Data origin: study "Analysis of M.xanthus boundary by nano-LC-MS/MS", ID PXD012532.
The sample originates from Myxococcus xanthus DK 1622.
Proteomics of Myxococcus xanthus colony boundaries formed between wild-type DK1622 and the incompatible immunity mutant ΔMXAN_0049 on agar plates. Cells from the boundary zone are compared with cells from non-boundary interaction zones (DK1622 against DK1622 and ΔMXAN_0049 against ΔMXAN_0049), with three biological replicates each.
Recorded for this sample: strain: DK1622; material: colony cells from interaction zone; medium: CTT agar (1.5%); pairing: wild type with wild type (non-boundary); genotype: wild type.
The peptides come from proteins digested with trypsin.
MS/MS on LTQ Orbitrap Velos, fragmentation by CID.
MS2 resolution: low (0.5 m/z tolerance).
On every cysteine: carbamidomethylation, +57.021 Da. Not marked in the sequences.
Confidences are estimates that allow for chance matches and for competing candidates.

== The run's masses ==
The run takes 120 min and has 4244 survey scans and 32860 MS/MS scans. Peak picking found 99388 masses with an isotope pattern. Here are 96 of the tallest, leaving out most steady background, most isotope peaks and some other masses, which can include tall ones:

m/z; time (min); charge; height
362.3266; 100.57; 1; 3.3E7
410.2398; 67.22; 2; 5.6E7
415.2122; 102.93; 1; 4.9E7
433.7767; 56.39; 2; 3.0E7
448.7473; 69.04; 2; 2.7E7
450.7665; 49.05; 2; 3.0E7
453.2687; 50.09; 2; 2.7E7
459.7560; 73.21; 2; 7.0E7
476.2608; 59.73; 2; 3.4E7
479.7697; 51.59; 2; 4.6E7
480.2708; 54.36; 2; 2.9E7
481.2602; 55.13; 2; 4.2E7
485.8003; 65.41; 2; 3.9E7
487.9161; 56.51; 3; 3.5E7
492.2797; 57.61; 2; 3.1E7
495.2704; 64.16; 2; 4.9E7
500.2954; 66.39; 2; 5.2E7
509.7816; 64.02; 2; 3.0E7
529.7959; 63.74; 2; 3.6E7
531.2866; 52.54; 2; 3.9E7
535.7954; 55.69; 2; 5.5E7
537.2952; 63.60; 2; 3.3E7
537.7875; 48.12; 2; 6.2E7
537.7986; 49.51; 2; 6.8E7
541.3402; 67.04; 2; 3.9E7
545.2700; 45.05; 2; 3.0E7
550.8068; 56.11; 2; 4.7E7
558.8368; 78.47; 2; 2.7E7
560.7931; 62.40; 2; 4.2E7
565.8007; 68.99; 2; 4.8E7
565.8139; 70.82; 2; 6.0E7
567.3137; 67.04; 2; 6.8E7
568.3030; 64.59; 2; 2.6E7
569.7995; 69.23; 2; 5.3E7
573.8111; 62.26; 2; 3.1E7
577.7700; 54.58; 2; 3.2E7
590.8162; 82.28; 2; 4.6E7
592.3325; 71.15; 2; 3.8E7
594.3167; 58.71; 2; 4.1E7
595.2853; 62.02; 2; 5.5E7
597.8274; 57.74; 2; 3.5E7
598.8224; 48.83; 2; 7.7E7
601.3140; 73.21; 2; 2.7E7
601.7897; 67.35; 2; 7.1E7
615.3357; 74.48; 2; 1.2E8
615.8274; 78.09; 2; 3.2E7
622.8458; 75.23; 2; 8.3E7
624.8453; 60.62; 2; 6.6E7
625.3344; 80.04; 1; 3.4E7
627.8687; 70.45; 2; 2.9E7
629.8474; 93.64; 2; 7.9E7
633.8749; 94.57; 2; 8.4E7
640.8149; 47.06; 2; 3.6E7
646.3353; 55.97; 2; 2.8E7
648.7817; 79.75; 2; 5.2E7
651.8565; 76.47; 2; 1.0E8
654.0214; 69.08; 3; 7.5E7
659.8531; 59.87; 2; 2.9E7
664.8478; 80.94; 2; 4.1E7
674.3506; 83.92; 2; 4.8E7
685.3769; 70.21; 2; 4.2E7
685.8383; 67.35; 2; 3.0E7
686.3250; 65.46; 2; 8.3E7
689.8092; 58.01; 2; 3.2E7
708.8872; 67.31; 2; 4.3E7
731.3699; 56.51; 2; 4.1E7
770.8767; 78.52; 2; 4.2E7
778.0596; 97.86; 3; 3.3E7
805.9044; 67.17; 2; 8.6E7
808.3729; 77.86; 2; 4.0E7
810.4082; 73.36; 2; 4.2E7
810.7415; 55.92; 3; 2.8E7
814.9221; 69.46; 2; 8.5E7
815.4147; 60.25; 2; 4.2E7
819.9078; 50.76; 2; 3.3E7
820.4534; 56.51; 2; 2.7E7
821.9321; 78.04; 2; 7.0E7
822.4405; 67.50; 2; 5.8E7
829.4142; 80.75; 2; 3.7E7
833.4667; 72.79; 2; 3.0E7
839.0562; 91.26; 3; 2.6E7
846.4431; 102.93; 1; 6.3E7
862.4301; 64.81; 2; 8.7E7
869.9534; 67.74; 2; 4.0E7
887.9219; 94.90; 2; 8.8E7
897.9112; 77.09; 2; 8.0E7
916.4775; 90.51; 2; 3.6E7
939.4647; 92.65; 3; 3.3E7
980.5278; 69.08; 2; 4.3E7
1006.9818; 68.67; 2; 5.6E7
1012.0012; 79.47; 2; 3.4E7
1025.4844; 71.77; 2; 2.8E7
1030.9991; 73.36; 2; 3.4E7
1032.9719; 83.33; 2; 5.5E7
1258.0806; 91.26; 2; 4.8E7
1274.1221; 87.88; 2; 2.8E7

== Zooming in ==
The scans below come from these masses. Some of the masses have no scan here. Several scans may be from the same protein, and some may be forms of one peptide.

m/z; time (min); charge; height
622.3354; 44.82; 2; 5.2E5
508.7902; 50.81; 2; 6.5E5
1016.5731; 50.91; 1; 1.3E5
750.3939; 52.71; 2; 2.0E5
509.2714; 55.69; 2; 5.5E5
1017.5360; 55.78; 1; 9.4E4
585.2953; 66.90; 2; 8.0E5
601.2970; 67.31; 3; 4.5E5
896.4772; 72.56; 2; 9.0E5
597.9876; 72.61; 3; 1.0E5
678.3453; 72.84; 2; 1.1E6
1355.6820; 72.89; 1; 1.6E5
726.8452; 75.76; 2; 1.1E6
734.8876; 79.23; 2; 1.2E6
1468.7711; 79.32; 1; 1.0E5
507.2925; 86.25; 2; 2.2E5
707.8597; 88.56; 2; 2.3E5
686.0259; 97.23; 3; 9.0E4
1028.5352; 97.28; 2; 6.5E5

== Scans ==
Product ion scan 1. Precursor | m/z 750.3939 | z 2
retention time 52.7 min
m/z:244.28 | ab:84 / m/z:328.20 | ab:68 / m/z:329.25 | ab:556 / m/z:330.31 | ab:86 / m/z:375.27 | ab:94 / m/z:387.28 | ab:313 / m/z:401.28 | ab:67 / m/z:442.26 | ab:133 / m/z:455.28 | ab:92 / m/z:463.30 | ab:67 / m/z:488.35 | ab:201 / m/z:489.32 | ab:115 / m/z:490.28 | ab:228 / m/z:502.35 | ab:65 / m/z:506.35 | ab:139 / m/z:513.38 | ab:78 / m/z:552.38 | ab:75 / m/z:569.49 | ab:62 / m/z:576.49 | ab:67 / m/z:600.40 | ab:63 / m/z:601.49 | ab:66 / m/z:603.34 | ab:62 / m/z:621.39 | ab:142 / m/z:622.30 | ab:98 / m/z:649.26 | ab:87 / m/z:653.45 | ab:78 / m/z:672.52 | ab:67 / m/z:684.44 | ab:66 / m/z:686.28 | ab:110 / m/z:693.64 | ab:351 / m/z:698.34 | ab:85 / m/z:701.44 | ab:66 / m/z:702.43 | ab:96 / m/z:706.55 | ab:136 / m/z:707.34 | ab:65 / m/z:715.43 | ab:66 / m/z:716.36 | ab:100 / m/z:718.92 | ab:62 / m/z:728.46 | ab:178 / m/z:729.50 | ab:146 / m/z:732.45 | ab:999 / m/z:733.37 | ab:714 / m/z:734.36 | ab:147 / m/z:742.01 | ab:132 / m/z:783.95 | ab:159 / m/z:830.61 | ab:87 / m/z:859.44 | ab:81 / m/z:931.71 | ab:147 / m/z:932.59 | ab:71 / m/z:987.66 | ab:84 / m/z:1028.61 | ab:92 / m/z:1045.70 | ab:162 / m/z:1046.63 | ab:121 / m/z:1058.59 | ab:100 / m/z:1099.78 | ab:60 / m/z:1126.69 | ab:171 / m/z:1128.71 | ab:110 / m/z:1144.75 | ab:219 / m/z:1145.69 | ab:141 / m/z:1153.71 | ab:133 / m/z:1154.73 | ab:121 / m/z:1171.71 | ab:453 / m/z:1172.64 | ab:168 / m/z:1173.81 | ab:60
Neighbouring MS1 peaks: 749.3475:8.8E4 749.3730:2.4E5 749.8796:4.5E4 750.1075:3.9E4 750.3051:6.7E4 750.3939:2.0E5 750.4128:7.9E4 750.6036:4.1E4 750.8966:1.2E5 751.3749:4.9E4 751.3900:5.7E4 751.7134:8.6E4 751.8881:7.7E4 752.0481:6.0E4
What each peak is:
a5: 328.20
y3: 329.25
y4: 442.26
b6: 455.28
y5: 513.38
b7-NH3: 552.38
b7: 569.49
y6: 600.40
b8-NH3: 653.45
y7-NH3: 684.44
y7: 701.44
y8: 830.61
y9: 931.71
y9 M+1: 932.59
b11: 987.66
y10-NH3: 1028.61
y10: 1045.70
y10 M+1: 1046.63
b12: 1058.59
y11-H2O: 1126.69
y11: 1144.75
y11 M+1: 1145.69
b13-H2O: 1153.71
b13: 1171.71
b13 M+1: 1172.64
Candidate: AGAGVVNTETSALPGR - high, 99%
From: Outer membrane beta-barrel domain-containing protein (MXAN_2539, Q1D9B5)

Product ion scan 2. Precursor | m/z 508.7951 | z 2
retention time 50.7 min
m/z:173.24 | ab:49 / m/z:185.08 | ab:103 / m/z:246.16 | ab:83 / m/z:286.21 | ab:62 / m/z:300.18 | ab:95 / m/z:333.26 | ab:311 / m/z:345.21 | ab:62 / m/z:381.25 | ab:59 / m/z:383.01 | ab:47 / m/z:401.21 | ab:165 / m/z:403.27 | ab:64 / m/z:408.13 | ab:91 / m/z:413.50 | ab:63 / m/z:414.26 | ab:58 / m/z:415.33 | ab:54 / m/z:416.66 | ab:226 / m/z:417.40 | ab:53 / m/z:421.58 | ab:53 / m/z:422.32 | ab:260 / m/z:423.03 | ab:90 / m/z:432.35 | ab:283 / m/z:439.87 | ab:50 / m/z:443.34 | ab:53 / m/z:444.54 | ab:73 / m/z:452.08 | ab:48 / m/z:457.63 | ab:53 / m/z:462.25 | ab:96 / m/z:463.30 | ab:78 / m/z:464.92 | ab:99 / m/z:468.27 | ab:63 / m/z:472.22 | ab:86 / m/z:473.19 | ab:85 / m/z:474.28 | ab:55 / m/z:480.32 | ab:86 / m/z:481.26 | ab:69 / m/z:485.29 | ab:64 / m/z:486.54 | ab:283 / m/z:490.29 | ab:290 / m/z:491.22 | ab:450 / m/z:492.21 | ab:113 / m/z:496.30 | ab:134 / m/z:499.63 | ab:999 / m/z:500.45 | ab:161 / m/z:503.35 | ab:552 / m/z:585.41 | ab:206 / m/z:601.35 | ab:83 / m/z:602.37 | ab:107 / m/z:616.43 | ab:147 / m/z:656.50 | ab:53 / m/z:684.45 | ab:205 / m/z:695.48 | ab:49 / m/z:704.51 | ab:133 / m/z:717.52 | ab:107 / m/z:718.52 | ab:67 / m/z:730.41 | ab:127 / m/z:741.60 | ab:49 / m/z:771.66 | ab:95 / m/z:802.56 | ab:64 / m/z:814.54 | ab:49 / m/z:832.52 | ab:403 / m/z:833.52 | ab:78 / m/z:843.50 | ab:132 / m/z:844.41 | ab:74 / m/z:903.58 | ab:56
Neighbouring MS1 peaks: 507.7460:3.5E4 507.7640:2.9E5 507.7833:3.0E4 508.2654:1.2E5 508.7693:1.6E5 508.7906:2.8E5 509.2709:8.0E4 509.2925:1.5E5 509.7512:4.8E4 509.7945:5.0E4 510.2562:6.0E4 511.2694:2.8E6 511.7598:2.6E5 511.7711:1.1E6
What each peak is:
b2: 185.08
y2: 246.16
b3: 300.18
y3: 333.26
b4: 401.21
y4: 432.35
y5-H2O: 485.29
b5-H2O: 496.30
p-H2O^2: 499.63
y5: 503.35
b6: 585.41
y6: 616.43
a7: 656.50
b7: 684.45
y7: 717.52
y8: 832.52
y8 M+1: 833.52
y9: 903.58
Candidate: LADTLAVSAR - high, 99%
From: Outer membrane beta-barrel domain-containing protein (MXAN_2539, Q1D9B5)

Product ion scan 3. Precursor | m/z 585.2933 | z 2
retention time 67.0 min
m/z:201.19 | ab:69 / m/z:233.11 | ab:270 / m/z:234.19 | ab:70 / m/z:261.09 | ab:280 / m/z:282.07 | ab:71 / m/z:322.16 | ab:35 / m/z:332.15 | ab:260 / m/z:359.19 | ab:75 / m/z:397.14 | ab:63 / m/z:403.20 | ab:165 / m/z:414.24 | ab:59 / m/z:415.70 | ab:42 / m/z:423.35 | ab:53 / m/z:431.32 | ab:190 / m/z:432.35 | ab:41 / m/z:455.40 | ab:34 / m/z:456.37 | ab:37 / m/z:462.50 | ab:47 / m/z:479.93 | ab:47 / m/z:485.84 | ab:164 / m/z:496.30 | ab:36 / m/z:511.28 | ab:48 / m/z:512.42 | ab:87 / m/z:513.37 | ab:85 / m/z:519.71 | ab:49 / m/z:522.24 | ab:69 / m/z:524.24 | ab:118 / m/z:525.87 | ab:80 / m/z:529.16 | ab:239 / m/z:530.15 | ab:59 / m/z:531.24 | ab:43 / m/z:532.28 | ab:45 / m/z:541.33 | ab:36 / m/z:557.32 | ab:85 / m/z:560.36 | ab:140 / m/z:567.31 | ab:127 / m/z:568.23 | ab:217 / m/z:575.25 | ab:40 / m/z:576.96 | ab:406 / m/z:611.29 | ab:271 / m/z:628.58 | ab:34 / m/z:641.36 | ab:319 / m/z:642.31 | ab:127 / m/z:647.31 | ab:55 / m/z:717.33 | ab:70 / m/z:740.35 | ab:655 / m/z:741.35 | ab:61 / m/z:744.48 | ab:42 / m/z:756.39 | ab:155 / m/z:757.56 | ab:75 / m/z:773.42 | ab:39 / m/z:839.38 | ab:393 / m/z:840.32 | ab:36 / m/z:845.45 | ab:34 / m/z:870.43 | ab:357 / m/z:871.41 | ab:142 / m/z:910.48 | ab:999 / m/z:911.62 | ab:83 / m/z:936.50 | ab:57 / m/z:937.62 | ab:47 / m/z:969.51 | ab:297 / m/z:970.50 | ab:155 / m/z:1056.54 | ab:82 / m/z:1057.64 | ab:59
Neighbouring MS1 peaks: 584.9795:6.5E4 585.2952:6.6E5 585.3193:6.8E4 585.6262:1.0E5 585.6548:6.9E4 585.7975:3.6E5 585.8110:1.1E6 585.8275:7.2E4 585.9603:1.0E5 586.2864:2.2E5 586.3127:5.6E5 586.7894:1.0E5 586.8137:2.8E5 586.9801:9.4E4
What each peak is:
b2: 201.19
y2: 234.19
b4: 414.24
b5-H2O: 511.28
b5 or y9^2: 529.16
y5: 641.36
y5 M+1: 642.31
y6: 756.39
y6 M+1: 757.56
b7: 773.42
y7: 870.43
y7 M+1: 871.41
b8: 936.50
y8: 969.51
y8 M+1: 970.50
y9: 1056.54
y9 M+1: 1057.64
Candidate: LSVNDPFYSK - high, 99%
From: Outer membrane beta-barrel domain-containing protein (MXAN_2539, Q1D9B5)

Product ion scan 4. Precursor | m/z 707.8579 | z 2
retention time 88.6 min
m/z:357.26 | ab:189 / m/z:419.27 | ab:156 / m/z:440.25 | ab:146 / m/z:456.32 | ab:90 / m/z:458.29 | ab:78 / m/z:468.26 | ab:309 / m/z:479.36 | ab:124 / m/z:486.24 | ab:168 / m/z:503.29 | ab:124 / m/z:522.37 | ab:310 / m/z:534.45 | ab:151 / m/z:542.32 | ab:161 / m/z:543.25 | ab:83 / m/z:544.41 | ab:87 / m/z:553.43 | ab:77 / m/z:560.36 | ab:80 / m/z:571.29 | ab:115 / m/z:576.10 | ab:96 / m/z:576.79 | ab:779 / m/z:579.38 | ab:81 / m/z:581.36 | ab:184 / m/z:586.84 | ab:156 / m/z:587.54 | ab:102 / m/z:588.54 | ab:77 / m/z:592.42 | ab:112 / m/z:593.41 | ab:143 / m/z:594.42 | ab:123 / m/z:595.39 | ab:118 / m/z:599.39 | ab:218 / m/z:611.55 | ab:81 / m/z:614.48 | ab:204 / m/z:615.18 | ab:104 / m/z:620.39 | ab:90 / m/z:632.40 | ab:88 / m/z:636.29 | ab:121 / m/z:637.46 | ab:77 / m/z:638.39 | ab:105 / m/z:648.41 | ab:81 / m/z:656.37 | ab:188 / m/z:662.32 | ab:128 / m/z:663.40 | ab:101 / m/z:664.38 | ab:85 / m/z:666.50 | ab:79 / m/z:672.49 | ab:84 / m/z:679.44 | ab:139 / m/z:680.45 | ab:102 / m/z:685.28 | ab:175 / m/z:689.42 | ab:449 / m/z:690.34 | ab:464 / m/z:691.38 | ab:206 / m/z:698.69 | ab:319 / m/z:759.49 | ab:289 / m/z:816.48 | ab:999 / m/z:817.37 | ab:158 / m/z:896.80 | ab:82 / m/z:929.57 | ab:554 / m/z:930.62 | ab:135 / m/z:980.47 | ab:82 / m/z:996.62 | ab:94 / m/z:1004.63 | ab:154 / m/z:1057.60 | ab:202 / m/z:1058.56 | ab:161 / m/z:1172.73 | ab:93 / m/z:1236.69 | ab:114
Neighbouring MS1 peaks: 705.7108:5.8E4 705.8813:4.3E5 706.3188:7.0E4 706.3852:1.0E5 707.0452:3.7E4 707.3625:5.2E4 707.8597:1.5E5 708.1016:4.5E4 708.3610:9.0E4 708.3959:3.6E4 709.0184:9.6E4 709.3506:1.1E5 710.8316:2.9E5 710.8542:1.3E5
What each peak is:
y3: 419.27
a4: 458.29
b4-H2O: 468.26
b4: 486.24
y4: 534.45
b5-H2O: 581.36
y10^2: 586.84
b5: 599.39
b6-H2O: 638.39
b6: 656.37
y5: 662.32
p-H2O^2: 698.69
y6: 759.49
y7: 816.48
y7 M+1: 817.37
y8: 929.57
y8 M+1: 930.62
b9: 996.62
y10: 1172.73
Candidate: EIGWLGPQDPFR - high, 99%
From: Oligopeptide transporter (MXAN_2353, Q1D9V0)

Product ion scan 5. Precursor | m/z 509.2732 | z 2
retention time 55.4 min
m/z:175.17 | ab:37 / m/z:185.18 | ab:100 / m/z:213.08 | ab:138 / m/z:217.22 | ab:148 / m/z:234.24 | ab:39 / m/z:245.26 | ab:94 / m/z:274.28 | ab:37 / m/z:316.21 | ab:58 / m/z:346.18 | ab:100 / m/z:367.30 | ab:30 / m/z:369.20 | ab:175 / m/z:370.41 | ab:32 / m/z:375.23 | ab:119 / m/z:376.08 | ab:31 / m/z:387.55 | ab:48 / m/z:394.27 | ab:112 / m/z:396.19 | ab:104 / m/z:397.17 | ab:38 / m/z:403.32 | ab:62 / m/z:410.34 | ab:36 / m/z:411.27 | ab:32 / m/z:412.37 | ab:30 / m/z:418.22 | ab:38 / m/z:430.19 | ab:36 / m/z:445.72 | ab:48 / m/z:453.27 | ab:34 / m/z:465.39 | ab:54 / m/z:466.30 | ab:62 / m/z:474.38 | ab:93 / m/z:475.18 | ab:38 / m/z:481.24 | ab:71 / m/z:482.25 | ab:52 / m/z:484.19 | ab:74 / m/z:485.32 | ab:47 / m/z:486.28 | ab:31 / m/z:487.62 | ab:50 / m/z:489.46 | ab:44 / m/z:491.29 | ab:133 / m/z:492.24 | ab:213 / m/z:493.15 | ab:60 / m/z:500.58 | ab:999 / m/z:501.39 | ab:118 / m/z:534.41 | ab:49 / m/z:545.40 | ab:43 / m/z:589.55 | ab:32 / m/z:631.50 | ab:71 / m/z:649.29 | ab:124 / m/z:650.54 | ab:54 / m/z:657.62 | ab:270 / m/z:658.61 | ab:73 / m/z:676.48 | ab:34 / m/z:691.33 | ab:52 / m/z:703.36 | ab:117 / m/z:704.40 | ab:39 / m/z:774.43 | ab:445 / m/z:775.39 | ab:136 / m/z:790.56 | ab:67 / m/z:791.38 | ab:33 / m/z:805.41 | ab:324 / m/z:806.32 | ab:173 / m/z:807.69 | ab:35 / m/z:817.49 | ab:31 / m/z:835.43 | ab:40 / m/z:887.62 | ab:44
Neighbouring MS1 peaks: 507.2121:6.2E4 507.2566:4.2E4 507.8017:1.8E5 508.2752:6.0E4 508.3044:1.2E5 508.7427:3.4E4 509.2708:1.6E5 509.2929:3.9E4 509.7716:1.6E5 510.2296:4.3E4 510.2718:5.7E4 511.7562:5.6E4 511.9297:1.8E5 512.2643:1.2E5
What each peak is:
y1: 175.17
a2: 185.18
b2: 213.08
y3: 369.20
y7-H2O^2: 394.27
y4-H2O: 466.30
y4: 484.19
p-H2O^2: 500.58
b5: 534.41
b6: 649.29
y7: 805.41
y7 M+1: 806.32
Candidate: VLSSFDPPR - fairly high, 95%
From: Nucleotidyltransferase family protein (MXAN_1047, Q1DDG5)

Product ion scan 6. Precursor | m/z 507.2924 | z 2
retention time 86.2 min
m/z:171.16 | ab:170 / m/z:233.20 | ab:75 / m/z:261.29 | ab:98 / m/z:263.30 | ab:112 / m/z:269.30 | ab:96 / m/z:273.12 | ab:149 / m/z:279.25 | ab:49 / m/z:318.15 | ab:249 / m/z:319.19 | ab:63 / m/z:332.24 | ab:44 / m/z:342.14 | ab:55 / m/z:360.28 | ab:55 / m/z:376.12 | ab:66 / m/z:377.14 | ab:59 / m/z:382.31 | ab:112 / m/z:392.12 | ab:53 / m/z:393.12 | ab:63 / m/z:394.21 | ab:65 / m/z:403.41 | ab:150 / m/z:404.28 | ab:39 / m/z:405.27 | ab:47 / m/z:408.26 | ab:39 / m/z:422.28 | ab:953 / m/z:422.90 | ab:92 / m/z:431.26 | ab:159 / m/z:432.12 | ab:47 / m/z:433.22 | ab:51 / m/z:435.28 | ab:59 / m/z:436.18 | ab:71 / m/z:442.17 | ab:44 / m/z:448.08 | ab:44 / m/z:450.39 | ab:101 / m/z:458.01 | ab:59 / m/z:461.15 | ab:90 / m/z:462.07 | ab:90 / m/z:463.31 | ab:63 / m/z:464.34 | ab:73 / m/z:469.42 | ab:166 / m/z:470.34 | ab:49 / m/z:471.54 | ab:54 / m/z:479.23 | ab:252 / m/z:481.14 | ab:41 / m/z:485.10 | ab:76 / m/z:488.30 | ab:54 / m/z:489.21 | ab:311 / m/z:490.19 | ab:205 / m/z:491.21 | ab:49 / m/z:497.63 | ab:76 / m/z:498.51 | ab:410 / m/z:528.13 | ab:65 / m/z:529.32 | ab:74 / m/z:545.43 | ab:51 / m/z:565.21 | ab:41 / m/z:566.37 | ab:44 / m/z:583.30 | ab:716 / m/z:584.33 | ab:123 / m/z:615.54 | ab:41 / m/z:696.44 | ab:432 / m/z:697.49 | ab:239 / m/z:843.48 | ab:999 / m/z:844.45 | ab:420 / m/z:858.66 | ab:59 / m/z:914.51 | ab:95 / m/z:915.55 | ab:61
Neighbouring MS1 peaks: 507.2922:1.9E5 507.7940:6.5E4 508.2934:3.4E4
What each peak is:
b2: 171.16
y2: 269.30
b3: 318.15
y3: 382.31
y7^2: 422.28
b4: 431.26
b4 M+1: 432.12
y4: 469.42
y4 M+1: 470.34
p-H2O^2: 498.51
b5: 545.43
y5-NH3: 566.37
y5: 583.30
y5 M+1: 584.33
y6: 696.44
y6 M+1: 697.49
y7: 843.48
y7 M+1: 844.45
b8: 858.66
y8: 914.51
y8 M+1: 915.55
Candidate: VAFLNSILH - high, 99%
From: Outer membrane beta-barrel domain-containing protein (MXAN_2539, Q1D9B5)

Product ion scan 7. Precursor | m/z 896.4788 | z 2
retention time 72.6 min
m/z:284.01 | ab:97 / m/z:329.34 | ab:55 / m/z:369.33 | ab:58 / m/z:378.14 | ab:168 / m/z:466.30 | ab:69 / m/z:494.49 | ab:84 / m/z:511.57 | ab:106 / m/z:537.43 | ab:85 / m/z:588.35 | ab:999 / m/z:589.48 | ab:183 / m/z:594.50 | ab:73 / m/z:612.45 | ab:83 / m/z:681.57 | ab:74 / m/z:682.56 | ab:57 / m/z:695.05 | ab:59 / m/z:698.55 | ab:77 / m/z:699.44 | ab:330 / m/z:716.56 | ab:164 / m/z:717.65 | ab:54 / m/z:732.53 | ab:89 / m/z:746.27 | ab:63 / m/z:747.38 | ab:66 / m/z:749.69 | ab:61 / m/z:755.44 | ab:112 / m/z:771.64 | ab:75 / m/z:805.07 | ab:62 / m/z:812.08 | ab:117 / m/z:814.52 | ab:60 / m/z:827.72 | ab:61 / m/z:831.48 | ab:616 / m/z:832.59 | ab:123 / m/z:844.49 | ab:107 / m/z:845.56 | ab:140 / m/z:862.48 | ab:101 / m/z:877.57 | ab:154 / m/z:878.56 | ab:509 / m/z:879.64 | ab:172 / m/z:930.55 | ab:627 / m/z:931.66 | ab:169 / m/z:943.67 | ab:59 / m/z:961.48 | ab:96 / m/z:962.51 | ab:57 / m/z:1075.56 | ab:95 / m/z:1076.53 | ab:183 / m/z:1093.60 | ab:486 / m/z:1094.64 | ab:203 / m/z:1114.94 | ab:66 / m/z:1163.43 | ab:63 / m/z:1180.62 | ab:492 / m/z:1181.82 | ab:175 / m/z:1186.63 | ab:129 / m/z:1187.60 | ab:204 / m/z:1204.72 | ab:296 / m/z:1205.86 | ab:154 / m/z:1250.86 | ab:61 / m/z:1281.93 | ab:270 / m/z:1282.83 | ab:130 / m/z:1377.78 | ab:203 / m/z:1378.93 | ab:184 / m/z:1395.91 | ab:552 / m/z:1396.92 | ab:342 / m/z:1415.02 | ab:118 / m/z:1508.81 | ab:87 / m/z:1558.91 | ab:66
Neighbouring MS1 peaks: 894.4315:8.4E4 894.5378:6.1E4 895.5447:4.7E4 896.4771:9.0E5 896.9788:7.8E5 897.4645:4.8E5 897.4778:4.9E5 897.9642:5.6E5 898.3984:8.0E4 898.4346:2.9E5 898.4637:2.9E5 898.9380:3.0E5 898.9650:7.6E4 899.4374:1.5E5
What each peak is:
a4: 369.33
y4: 378.14
b5-NH3: 494.49
b5: 511.57
y6: 588.35
y6 M+1: 589.48
b6-H2O: 594.50
b6: 612.45
b7-H2O: 681.57
b7: 699.44
y7: 716.56
y7 M+1: 717.65
y8-NH3: 814.52
y8: 831.48
y8 M+1: 832.59
b8-H2O: 844.49
b8-NH3: 845.56
b8: 862.48
y9: 930.55
y9 M+1: 931.66
b9-H2O: 943.67
b9: 961.48
b9 M+1: 962.51
y10-H2O: 1075.56
b10 or y10-NH3: 1076.53
y10: 1093.60
y10 M+1: 1094.64
y11: 1180.62
y11 M+1: 1181.82
b11-H2O: 1186.63
b11-NH3: 1187.60
b11: 1204.72
b11 M+1: 1205.86
y13-H2O: 1377.78
y13-H2O M+1: 1378.93
y13: 1395.91
y13 M+1: 1396.92
y14: 1508.81
b15: 1558.91
Candidate: VALINTSYVDQPLGSSK - high, 99%
From: Outer membrane beta-barrel domain-containing protein (MXAN_2539, Q1D9B5)

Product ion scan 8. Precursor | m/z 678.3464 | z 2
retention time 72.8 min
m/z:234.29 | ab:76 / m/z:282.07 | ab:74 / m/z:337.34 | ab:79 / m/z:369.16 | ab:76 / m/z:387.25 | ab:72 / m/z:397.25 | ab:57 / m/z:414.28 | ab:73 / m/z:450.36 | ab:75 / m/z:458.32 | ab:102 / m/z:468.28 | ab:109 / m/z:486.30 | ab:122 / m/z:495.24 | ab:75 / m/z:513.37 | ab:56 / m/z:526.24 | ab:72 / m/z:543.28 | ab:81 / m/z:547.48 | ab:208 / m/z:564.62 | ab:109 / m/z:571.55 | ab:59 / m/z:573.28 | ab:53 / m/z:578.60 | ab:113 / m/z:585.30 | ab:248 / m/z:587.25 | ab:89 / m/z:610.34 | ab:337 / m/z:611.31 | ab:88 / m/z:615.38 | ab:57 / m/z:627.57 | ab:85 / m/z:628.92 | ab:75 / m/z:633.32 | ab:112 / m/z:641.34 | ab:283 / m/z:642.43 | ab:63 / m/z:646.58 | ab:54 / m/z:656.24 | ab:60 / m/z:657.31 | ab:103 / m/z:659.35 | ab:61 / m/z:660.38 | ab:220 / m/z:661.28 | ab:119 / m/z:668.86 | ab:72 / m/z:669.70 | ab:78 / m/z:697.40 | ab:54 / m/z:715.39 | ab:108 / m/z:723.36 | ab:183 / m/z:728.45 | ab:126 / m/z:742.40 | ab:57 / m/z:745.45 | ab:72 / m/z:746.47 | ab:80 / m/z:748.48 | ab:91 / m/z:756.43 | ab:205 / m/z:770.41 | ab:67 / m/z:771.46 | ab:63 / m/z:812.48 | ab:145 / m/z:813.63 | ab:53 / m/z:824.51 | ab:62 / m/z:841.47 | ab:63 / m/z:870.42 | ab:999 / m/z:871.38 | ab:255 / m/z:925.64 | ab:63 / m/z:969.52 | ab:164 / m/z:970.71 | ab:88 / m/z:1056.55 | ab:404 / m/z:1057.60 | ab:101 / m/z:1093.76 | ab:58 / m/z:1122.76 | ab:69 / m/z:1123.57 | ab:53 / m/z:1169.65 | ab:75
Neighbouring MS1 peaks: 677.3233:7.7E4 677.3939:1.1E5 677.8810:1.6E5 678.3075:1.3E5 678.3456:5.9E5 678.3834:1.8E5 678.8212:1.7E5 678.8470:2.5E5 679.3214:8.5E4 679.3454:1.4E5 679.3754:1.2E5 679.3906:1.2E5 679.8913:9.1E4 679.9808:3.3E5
Against scan 3, the neutral mass is about 186.11 Da heavier. Recurring here: that scan's y2, y5, y6, y7, y8 and y9. Moved by the same mass: that scan's b2 to 387.25 (b4 here).
What each peak is:
y2: 234.29
b4-H2O: 369.16
b4: 387.25
y3: 397.25
a5: 458.32
b5-H2O: 468.28
b5: 486.30
y4-H2O: 526.24
y10^2: 585.30
y11^2: 628.92
y5: 641.34
y5 M+1: 642.43
b7-H2O: 697.40
b7: 715.39
y6: 756.43
b8: 812.48
b8 M+1: 813.63
y7: 870.42
y7 M+1: 871.38
y8: 969.52
y8 M+1: 970.71
y9: 1056.55
y9 M+1: 1057.60
y10: 1169.65
Candidate: VSLSVNDPFYSK - high, 99%
From: Outer membrane beta-barrel domain-containing protein (MXAN_2539, Q1D9B5)

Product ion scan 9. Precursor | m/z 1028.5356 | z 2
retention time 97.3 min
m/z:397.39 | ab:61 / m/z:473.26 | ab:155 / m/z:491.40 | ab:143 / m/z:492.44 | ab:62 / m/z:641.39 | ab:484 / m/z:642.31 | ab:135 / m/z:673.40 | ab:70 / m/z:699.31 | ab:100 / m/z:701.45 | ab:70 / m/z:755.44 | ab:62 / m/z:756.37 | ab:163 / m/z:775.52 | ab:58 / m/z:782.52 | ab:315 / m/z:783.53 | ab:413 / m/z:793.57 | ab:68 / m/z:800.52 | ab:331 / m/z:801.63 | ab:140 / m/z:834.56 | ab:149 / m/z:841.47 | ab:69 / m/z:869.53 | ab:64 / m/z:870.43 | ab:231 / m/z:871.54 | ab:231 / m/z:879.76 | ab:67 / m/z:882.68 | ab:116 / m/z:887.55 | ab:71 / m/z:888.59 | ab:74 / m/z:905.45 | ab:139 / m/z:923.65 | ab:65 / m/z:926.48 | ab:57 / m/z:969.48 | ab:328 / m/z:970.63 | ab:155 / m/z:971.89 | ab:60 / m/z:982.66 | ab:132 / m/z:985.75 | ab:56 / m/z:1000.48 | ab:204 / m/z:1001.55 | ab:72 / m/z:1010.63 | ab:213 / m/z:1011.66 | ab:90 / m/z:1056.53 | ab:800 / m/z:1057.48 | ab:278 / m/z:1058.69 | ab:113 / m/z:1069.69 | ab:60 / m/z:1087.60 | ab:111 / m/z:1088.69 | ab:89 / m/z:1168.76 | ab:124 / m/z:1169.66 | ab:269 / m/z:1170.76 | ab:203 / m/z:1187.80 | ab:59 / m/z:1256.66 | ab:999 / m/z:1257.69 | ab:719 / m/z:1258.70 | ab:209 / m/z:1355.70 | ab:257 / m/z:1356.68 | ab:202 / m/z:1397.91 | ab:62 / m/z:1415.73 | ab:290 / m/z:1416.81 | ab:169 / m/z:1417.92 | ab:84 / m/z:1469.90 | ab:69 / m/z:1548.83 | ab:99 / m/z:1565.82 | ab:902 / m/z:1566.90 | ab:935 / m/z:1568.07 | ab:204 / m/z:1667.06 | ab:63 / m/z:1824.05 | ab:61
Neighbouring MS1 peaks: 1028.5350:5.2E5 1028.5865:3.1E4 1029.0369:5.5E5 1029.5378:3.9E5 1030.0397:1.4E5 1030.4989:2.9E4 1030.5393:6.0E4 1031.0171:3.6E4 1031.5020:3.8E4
Compared with scan 8, the neutral mass is about 700.38 Da heavier. The peaks in common include that scan's y3, y5, y6, y7, y8, y9 and y10. Moved by the same mass: scan 8's b4 to 1087.60 (b10 here), b7 to 1415.73 (b13 here).
What each peak is:
y3: 397.39
b4-H2O: 473.26
b4: 491.40
b4 M+1: 492.44
y5: 641.39
y5 M+1: 642.31
a6: 673.40
b6: 701.45
y6: 756.37
b7-H2O: 782.52
y14^2: 783.53
b7: 800.52
b7 M+1: 801.63
b8-H2O: 869.53
y7: 870.43
b8: 887.55
y8: 969.48
y8 M+1: 970.63
b9-H2O: 982.66
b9: 1000.48
b9 M+1: 1001.55
y9: 1056.53
y9 M+1: 1057.48
b10-H2O: 1069.69
b10: 1087.60
b10 M+1: 1088.69
b11-H2O: 1168.76
y10: 1169.66
y10 M+1: 1170.76
y11: 1256.66
y11 M+1: 1257.69
y12: 1355.70
y12 M+1: 1356.68
b13: 1415.73
b13 M+1: 1416.81
y14-NH3: 1548.83
y14: 1565.82
y14 M+1: 1566.90
y15: 1667.06
Candidate: FELTPLVSLSVNDPFYSK - high, 99%
From: Outer membrane beta-barrel domain-containing protein (MXAN_2539, Q1D9B5)

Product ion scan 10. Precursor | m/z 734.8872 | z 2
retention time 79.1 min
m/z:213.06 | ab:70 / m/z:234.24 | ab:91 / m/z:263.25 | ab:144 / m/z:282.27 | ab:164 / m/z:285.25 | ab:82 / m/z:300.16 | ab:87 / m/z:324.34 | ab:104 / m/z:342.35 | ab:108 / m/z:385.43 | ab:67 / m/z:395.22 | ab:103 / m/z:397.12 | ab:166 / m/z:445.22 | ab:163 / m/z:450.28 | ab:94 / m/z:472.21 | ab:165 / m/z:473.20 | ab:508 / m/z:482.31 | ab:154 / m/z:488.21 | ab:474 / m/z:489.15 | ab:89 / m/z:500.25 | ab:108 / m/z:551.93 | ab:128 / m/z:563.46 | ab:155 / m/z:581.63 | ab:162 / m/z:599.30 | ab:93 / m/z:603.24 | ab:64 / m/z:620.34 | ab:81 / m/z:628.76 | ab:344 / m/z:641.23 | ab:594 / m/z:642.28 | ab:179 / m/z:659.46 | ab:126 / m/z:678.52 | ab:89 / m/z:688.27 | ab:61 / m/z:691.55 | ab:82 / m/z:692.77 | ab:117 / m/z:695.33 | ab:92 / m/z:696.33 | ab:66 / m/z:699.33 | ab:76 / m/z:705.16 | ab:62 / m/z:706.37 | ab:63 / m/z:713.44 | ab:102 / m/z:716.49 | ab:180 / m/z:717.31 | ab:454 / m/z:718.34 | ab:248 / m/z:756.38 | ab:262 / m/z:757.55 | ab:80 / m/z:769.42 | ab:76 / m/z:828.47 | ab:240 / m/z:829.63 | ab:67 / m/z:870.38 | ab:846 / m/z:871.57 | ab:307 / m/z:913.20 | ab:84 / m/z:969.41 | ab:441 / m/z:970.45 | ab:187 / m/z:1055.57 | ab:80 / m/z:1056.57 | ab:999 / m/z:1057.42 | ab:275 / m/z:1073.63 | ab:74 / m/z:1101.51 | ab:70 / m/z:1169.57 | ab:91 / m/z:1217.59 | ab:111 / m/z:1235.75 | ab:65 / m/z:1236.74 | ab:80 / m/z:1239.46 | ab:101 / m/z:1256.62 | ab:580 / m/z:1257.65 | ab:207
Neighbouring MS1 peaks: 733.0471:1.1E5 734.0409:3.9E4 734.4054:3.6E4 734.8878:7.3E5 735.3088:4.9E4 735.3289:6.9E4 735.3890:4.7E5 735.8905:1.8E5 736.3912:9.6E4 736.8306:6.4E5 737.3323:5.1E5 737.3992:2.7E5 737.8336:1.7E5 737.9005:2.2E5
Against scan 8, this peptide measures about 113.08 Da heavier. Recurring here: scan 8's y3, y5, y6, y7, y8, y9, y10 and y11^2. Moved by the same mass: that scan's b4 to 500.25 (b5 here), b5 to 599.30 (b6 here), b7 to 828.47 (b8 here).
What each peak is:
b2: 213.06
y2: 234.24
b3-H2O: 282.27
b3: 300.16
a4: 385.43
b4-H2O: 395.22
y3: 397.12
a5: 472.21
b5-H2O: 482.31
b5: 500.25
b6: 599.30
y11^2: 628.76
y5: 641.23
y5 M+1: 642.28
y12^2: 678.52
b7-H2O: 695.33
b7: 713.44
y6: 756.38
y6 M+1: 757.55
b8: 828.47
b8 M+1: 829.63
y7: 870.38
y7 M+1: 871.57
y8: 969.41
y8 M+1: 970.45
b10-NH3: 1055.57
y9: 1056.57
y9 M+1: 1057.42
y10: 1169.57
b11-H2O: 1217.59
b11: 1235.75
y11: 1256.62
y11 M+1: 1257.65
Candidate: LVSLSVNDPFYSK - high, 99%
From: Outer membrane beta-barrel domain-containing protein (MXAN_2539, Q1D9B5)

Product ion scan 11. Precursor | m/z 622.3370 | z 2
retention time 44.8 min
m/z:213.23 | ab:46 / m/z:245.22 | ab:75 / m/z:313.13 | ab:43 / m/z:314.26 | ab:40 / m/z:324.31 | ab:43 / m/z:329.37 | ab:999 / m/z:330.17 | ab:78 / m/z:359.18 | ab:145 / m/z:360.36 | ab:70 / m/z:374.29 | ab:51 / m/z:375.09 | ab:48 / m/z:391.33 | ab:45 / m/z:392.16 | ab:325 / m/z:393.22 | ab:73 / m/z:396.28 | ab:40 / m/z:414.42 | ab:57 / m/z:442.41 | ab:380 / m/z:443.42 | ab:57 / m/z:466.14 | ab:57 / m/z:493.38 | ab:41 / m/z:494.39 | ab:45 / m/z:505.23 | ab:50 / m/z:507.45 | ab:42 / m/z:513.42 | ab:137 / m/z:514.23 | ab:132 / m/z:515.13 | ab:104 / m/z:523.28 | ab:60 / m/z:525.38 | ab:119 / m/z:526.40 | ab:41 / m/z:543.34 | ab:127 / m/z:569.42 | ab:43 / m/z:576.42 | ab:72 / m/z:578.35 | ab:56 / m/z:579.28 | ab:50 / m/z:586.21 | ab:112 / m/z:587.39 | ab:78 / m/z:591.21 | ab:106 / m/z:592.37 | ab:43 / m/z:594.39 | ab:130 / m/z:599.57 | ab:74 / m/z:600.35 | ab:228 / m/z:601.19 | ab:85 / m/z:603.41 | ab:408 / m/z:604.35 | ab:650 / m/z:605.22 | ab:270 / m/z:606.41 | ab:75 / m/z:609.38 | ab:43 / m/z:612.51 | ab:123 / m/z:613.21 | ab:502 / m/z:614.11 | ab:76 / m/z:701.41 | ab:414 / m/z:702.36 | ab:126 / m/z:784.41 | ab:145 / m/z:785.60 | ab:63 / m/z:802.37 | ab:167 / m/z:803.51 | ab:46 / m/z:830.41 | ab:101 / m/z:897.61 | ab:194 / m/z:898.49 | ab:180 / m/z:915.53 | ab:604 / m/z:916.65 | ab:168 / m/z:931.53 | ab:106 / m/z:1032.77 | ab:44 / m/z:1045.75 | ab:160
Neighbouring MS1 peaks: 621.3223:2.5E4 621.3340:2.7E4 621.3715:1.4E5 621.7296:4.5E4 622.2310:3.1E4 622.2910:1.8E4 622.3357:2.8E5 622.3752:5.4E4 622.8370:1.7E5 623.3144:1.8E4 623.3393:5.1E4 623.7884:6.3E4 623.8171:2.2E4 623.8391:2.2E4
Relative to scan 1, this peptide measures about 256.11 Da lighter. The peaks in common include that scan's y3, y4, y5, y6, y7, y8, y9 and y10. Shifted by that mass: that scan's b7 to 313.13 (b3 here), b12 to 802.37 (b8 here), b13 to 915.53 (b9 here).
What each peak is:
b3: 313.13
y3: 329.37
b4-H2O: 396.28
b4: 414.42
y4: 442.41
y4 M+1: 443.42
y5: 513.42
y10^2: 523.28
b5-H2O: 525.38
b5: 543.34
y6: 600.35
y6 M+1: 601.19
p-H2O^2: 613.21
y7: 701.41
y7 M+1: 702.36
b8-H2O: 784.41
b8-H2O M+1: 785.60
b8: 802.37
b8 M+1: 803.51
y8: 830.41
b9-H2O: 897.61
b9: 915.53
b9 M+1: 916.65
y9: 931.53
y10: 1045.75
Candidate: VVNTETSALPGR - high, 99%
From: Outer membrane beta-barrel domain-containing protein (MXAN_2539, Q1D9B5)

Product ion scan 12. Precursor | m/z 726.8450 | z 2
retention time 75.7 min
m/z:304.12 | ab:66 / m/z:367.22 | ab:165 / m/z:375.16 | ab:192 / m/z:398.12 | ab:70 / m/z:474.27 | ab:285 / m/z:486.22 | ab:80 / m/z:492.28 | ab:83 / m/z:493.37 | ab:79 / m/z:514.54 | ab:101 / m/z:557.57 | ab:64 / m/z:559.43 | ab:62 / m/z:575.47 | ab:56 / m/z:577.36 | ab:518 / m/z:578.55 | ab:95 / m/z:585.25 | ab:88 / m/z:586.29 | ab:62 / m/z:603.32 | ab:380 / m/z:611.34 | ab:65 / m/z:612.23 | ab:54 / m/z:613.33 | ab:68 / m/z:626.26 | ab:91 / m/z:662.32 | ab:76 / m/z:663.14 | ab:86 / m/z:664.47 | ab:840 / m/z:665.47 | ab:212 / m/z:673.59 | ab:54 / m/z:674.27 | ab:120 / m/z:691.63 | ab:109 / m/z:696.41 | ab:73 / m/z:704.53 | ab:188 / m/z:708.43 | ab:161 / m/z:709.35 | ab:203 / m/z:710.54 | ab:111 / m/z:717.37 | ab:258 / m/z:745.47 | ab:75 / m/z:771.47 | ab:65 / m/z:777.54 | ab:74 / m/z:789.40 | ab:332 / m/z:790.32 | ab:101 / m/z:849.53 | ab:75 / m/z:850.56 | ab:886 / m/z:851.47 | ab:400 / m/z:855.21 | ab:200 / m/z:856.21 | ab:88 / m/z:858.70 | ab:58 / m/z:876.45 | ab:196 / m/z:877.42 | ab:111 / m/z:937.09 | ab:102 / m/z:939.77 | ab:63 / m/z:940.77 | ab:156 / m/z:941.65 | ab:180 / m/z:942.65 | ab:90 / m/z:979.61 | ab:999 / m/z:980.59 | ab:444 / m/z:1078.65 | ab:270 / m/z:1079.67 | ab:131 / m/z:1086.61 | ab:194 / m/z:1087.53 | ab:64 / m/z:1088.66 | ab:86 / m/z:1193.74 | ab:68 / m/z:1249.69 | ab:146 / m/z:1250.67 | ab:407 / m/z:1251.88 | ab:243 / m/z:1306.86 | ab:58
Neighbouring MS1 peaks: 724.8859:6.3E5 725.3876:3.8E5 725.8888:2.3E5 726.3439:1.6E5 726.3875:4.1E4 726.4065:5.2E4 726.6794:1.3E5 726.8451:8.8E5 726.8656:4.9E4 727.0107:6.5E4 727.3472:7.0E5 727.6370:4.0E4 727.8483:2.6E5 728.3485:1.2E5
What each peak is:
y3: 367.22
b4: 375.16
b5: 474.27
y5-H2O: 559.43
y5: 577.36
y5 M+1: 578.55
b6-H2O: 585.25
b6: 603.32
y6: 664.47
y6 M+1: 665.47
y12^2: 691.63
b7-H2O: 771.47
b7: 789.40
b7 M+1: 790.32
y7: 850.56
y7 M+1: 851.47
b8: 876.45
b8 M+1: 877.42
y8: 979.61
y8 M+1: 980.59
y9: 1078.65
y9 M+1: 1079.67
b10: 1086.61
b10 M+1: 1087.53
y10: 1193.74
b11: 1249.69
y11: 1250.67
Candidate: AMGDVEWSPIYGK - high, 99%
From: Outer membrane beta-barrel domain-containing protein (MXAN_2539, Q1D9B5)

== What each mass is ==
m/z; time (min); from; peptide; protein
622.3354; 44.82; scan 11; VVNTETSALPGR; Outer membrane beta-barrel domain-containing protein (Q1D9B5)
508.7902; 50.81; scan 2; LADTLAVSAR; Outer membrane beta-barrel domain-containing protein (Q1D9B5)
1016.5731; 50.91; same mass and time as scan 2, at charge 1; LADTLAVSAR; Outer membrane beta-barrel domain-containing protein (Q1D9B5)
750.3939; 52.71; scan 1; AGAGVVNTETSALPGR; Outer membrane beta-barrel domain-containing protein (Q1D9B5)
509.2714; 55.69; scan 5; VLSSFDPPR; Nucleotidyltransferase family protein (Q1DDG5)
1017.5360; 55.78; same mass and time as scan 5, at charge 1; VLSSFDPPR; Nucleotidyltransferase family protein (Q1DDG5)
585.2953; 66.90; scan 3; LSVNDPFYSK; Outer membrane beta-barrel domain-containing protein (Q1D9B5)
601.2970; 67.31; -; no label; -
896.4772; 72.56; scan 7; VALINTSYVDQPLGSSK; Outer membrane beta-barrel domain-containing protein (Q1D9B5)
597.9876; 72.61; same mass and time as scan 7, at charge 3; VALINTSYVDQPLGSSK; Outer membrane beta-barrel domain-containing protein (Q1D9B5)
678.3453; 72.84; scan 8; VSLSVNDPFYSK; Outer membrane beta-barrel domain-containing protein (Q1D9B5)
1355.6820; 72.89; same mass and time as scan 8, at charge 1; VSLSVNDPFYSK; Outer membrane beta-barrel domain-containing protein (Q1D9B5)
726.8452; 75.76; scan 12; AMGDVEWSPIYGK; Outer membrane beta-barrel domain-containing protein (Q1D9B5)
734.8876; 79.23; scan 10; LVSLSVNDPFYSK; Outer membrane beta-barrel domain-containing protein (Q1D9B5)
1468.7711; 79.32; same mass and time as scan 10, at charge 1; LVSLSVNDPFYSK; Outer membrane beta-barrel domain-containing protein (Q1D9B5)
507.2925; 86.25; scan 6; VAFLNSILH; Outer membrane beta-barrel domain-containing protein (Q1D9B5)
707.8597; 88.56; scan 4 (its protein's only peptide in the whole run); EIGWLGPQDPFR; Oligopeptide transporter (Q1D9V0) (rests on one peptide)
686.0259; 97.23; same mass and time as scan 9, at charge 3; FELTPLVSLSVNDPFYSK; Outer membrane beta-barrel domain-containing protein (Q1D9B5)
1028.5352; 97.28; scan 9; FELTPLVSLSVNDPFYSK; Outer membrane beta-barrel domain-containing protein (Q1D9B5)

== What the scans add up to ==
- Scans 1, 2, 3, 6, 7, 8, 9, 10, 11 and 12: 10 peptides of Outer membrane beta-barrel domain-containing protein (MXAN_2539, Q1D9B5). These scans cover residues 96-113, 124-133, 165-186, 193-208 and 232-248 of its 275 residues.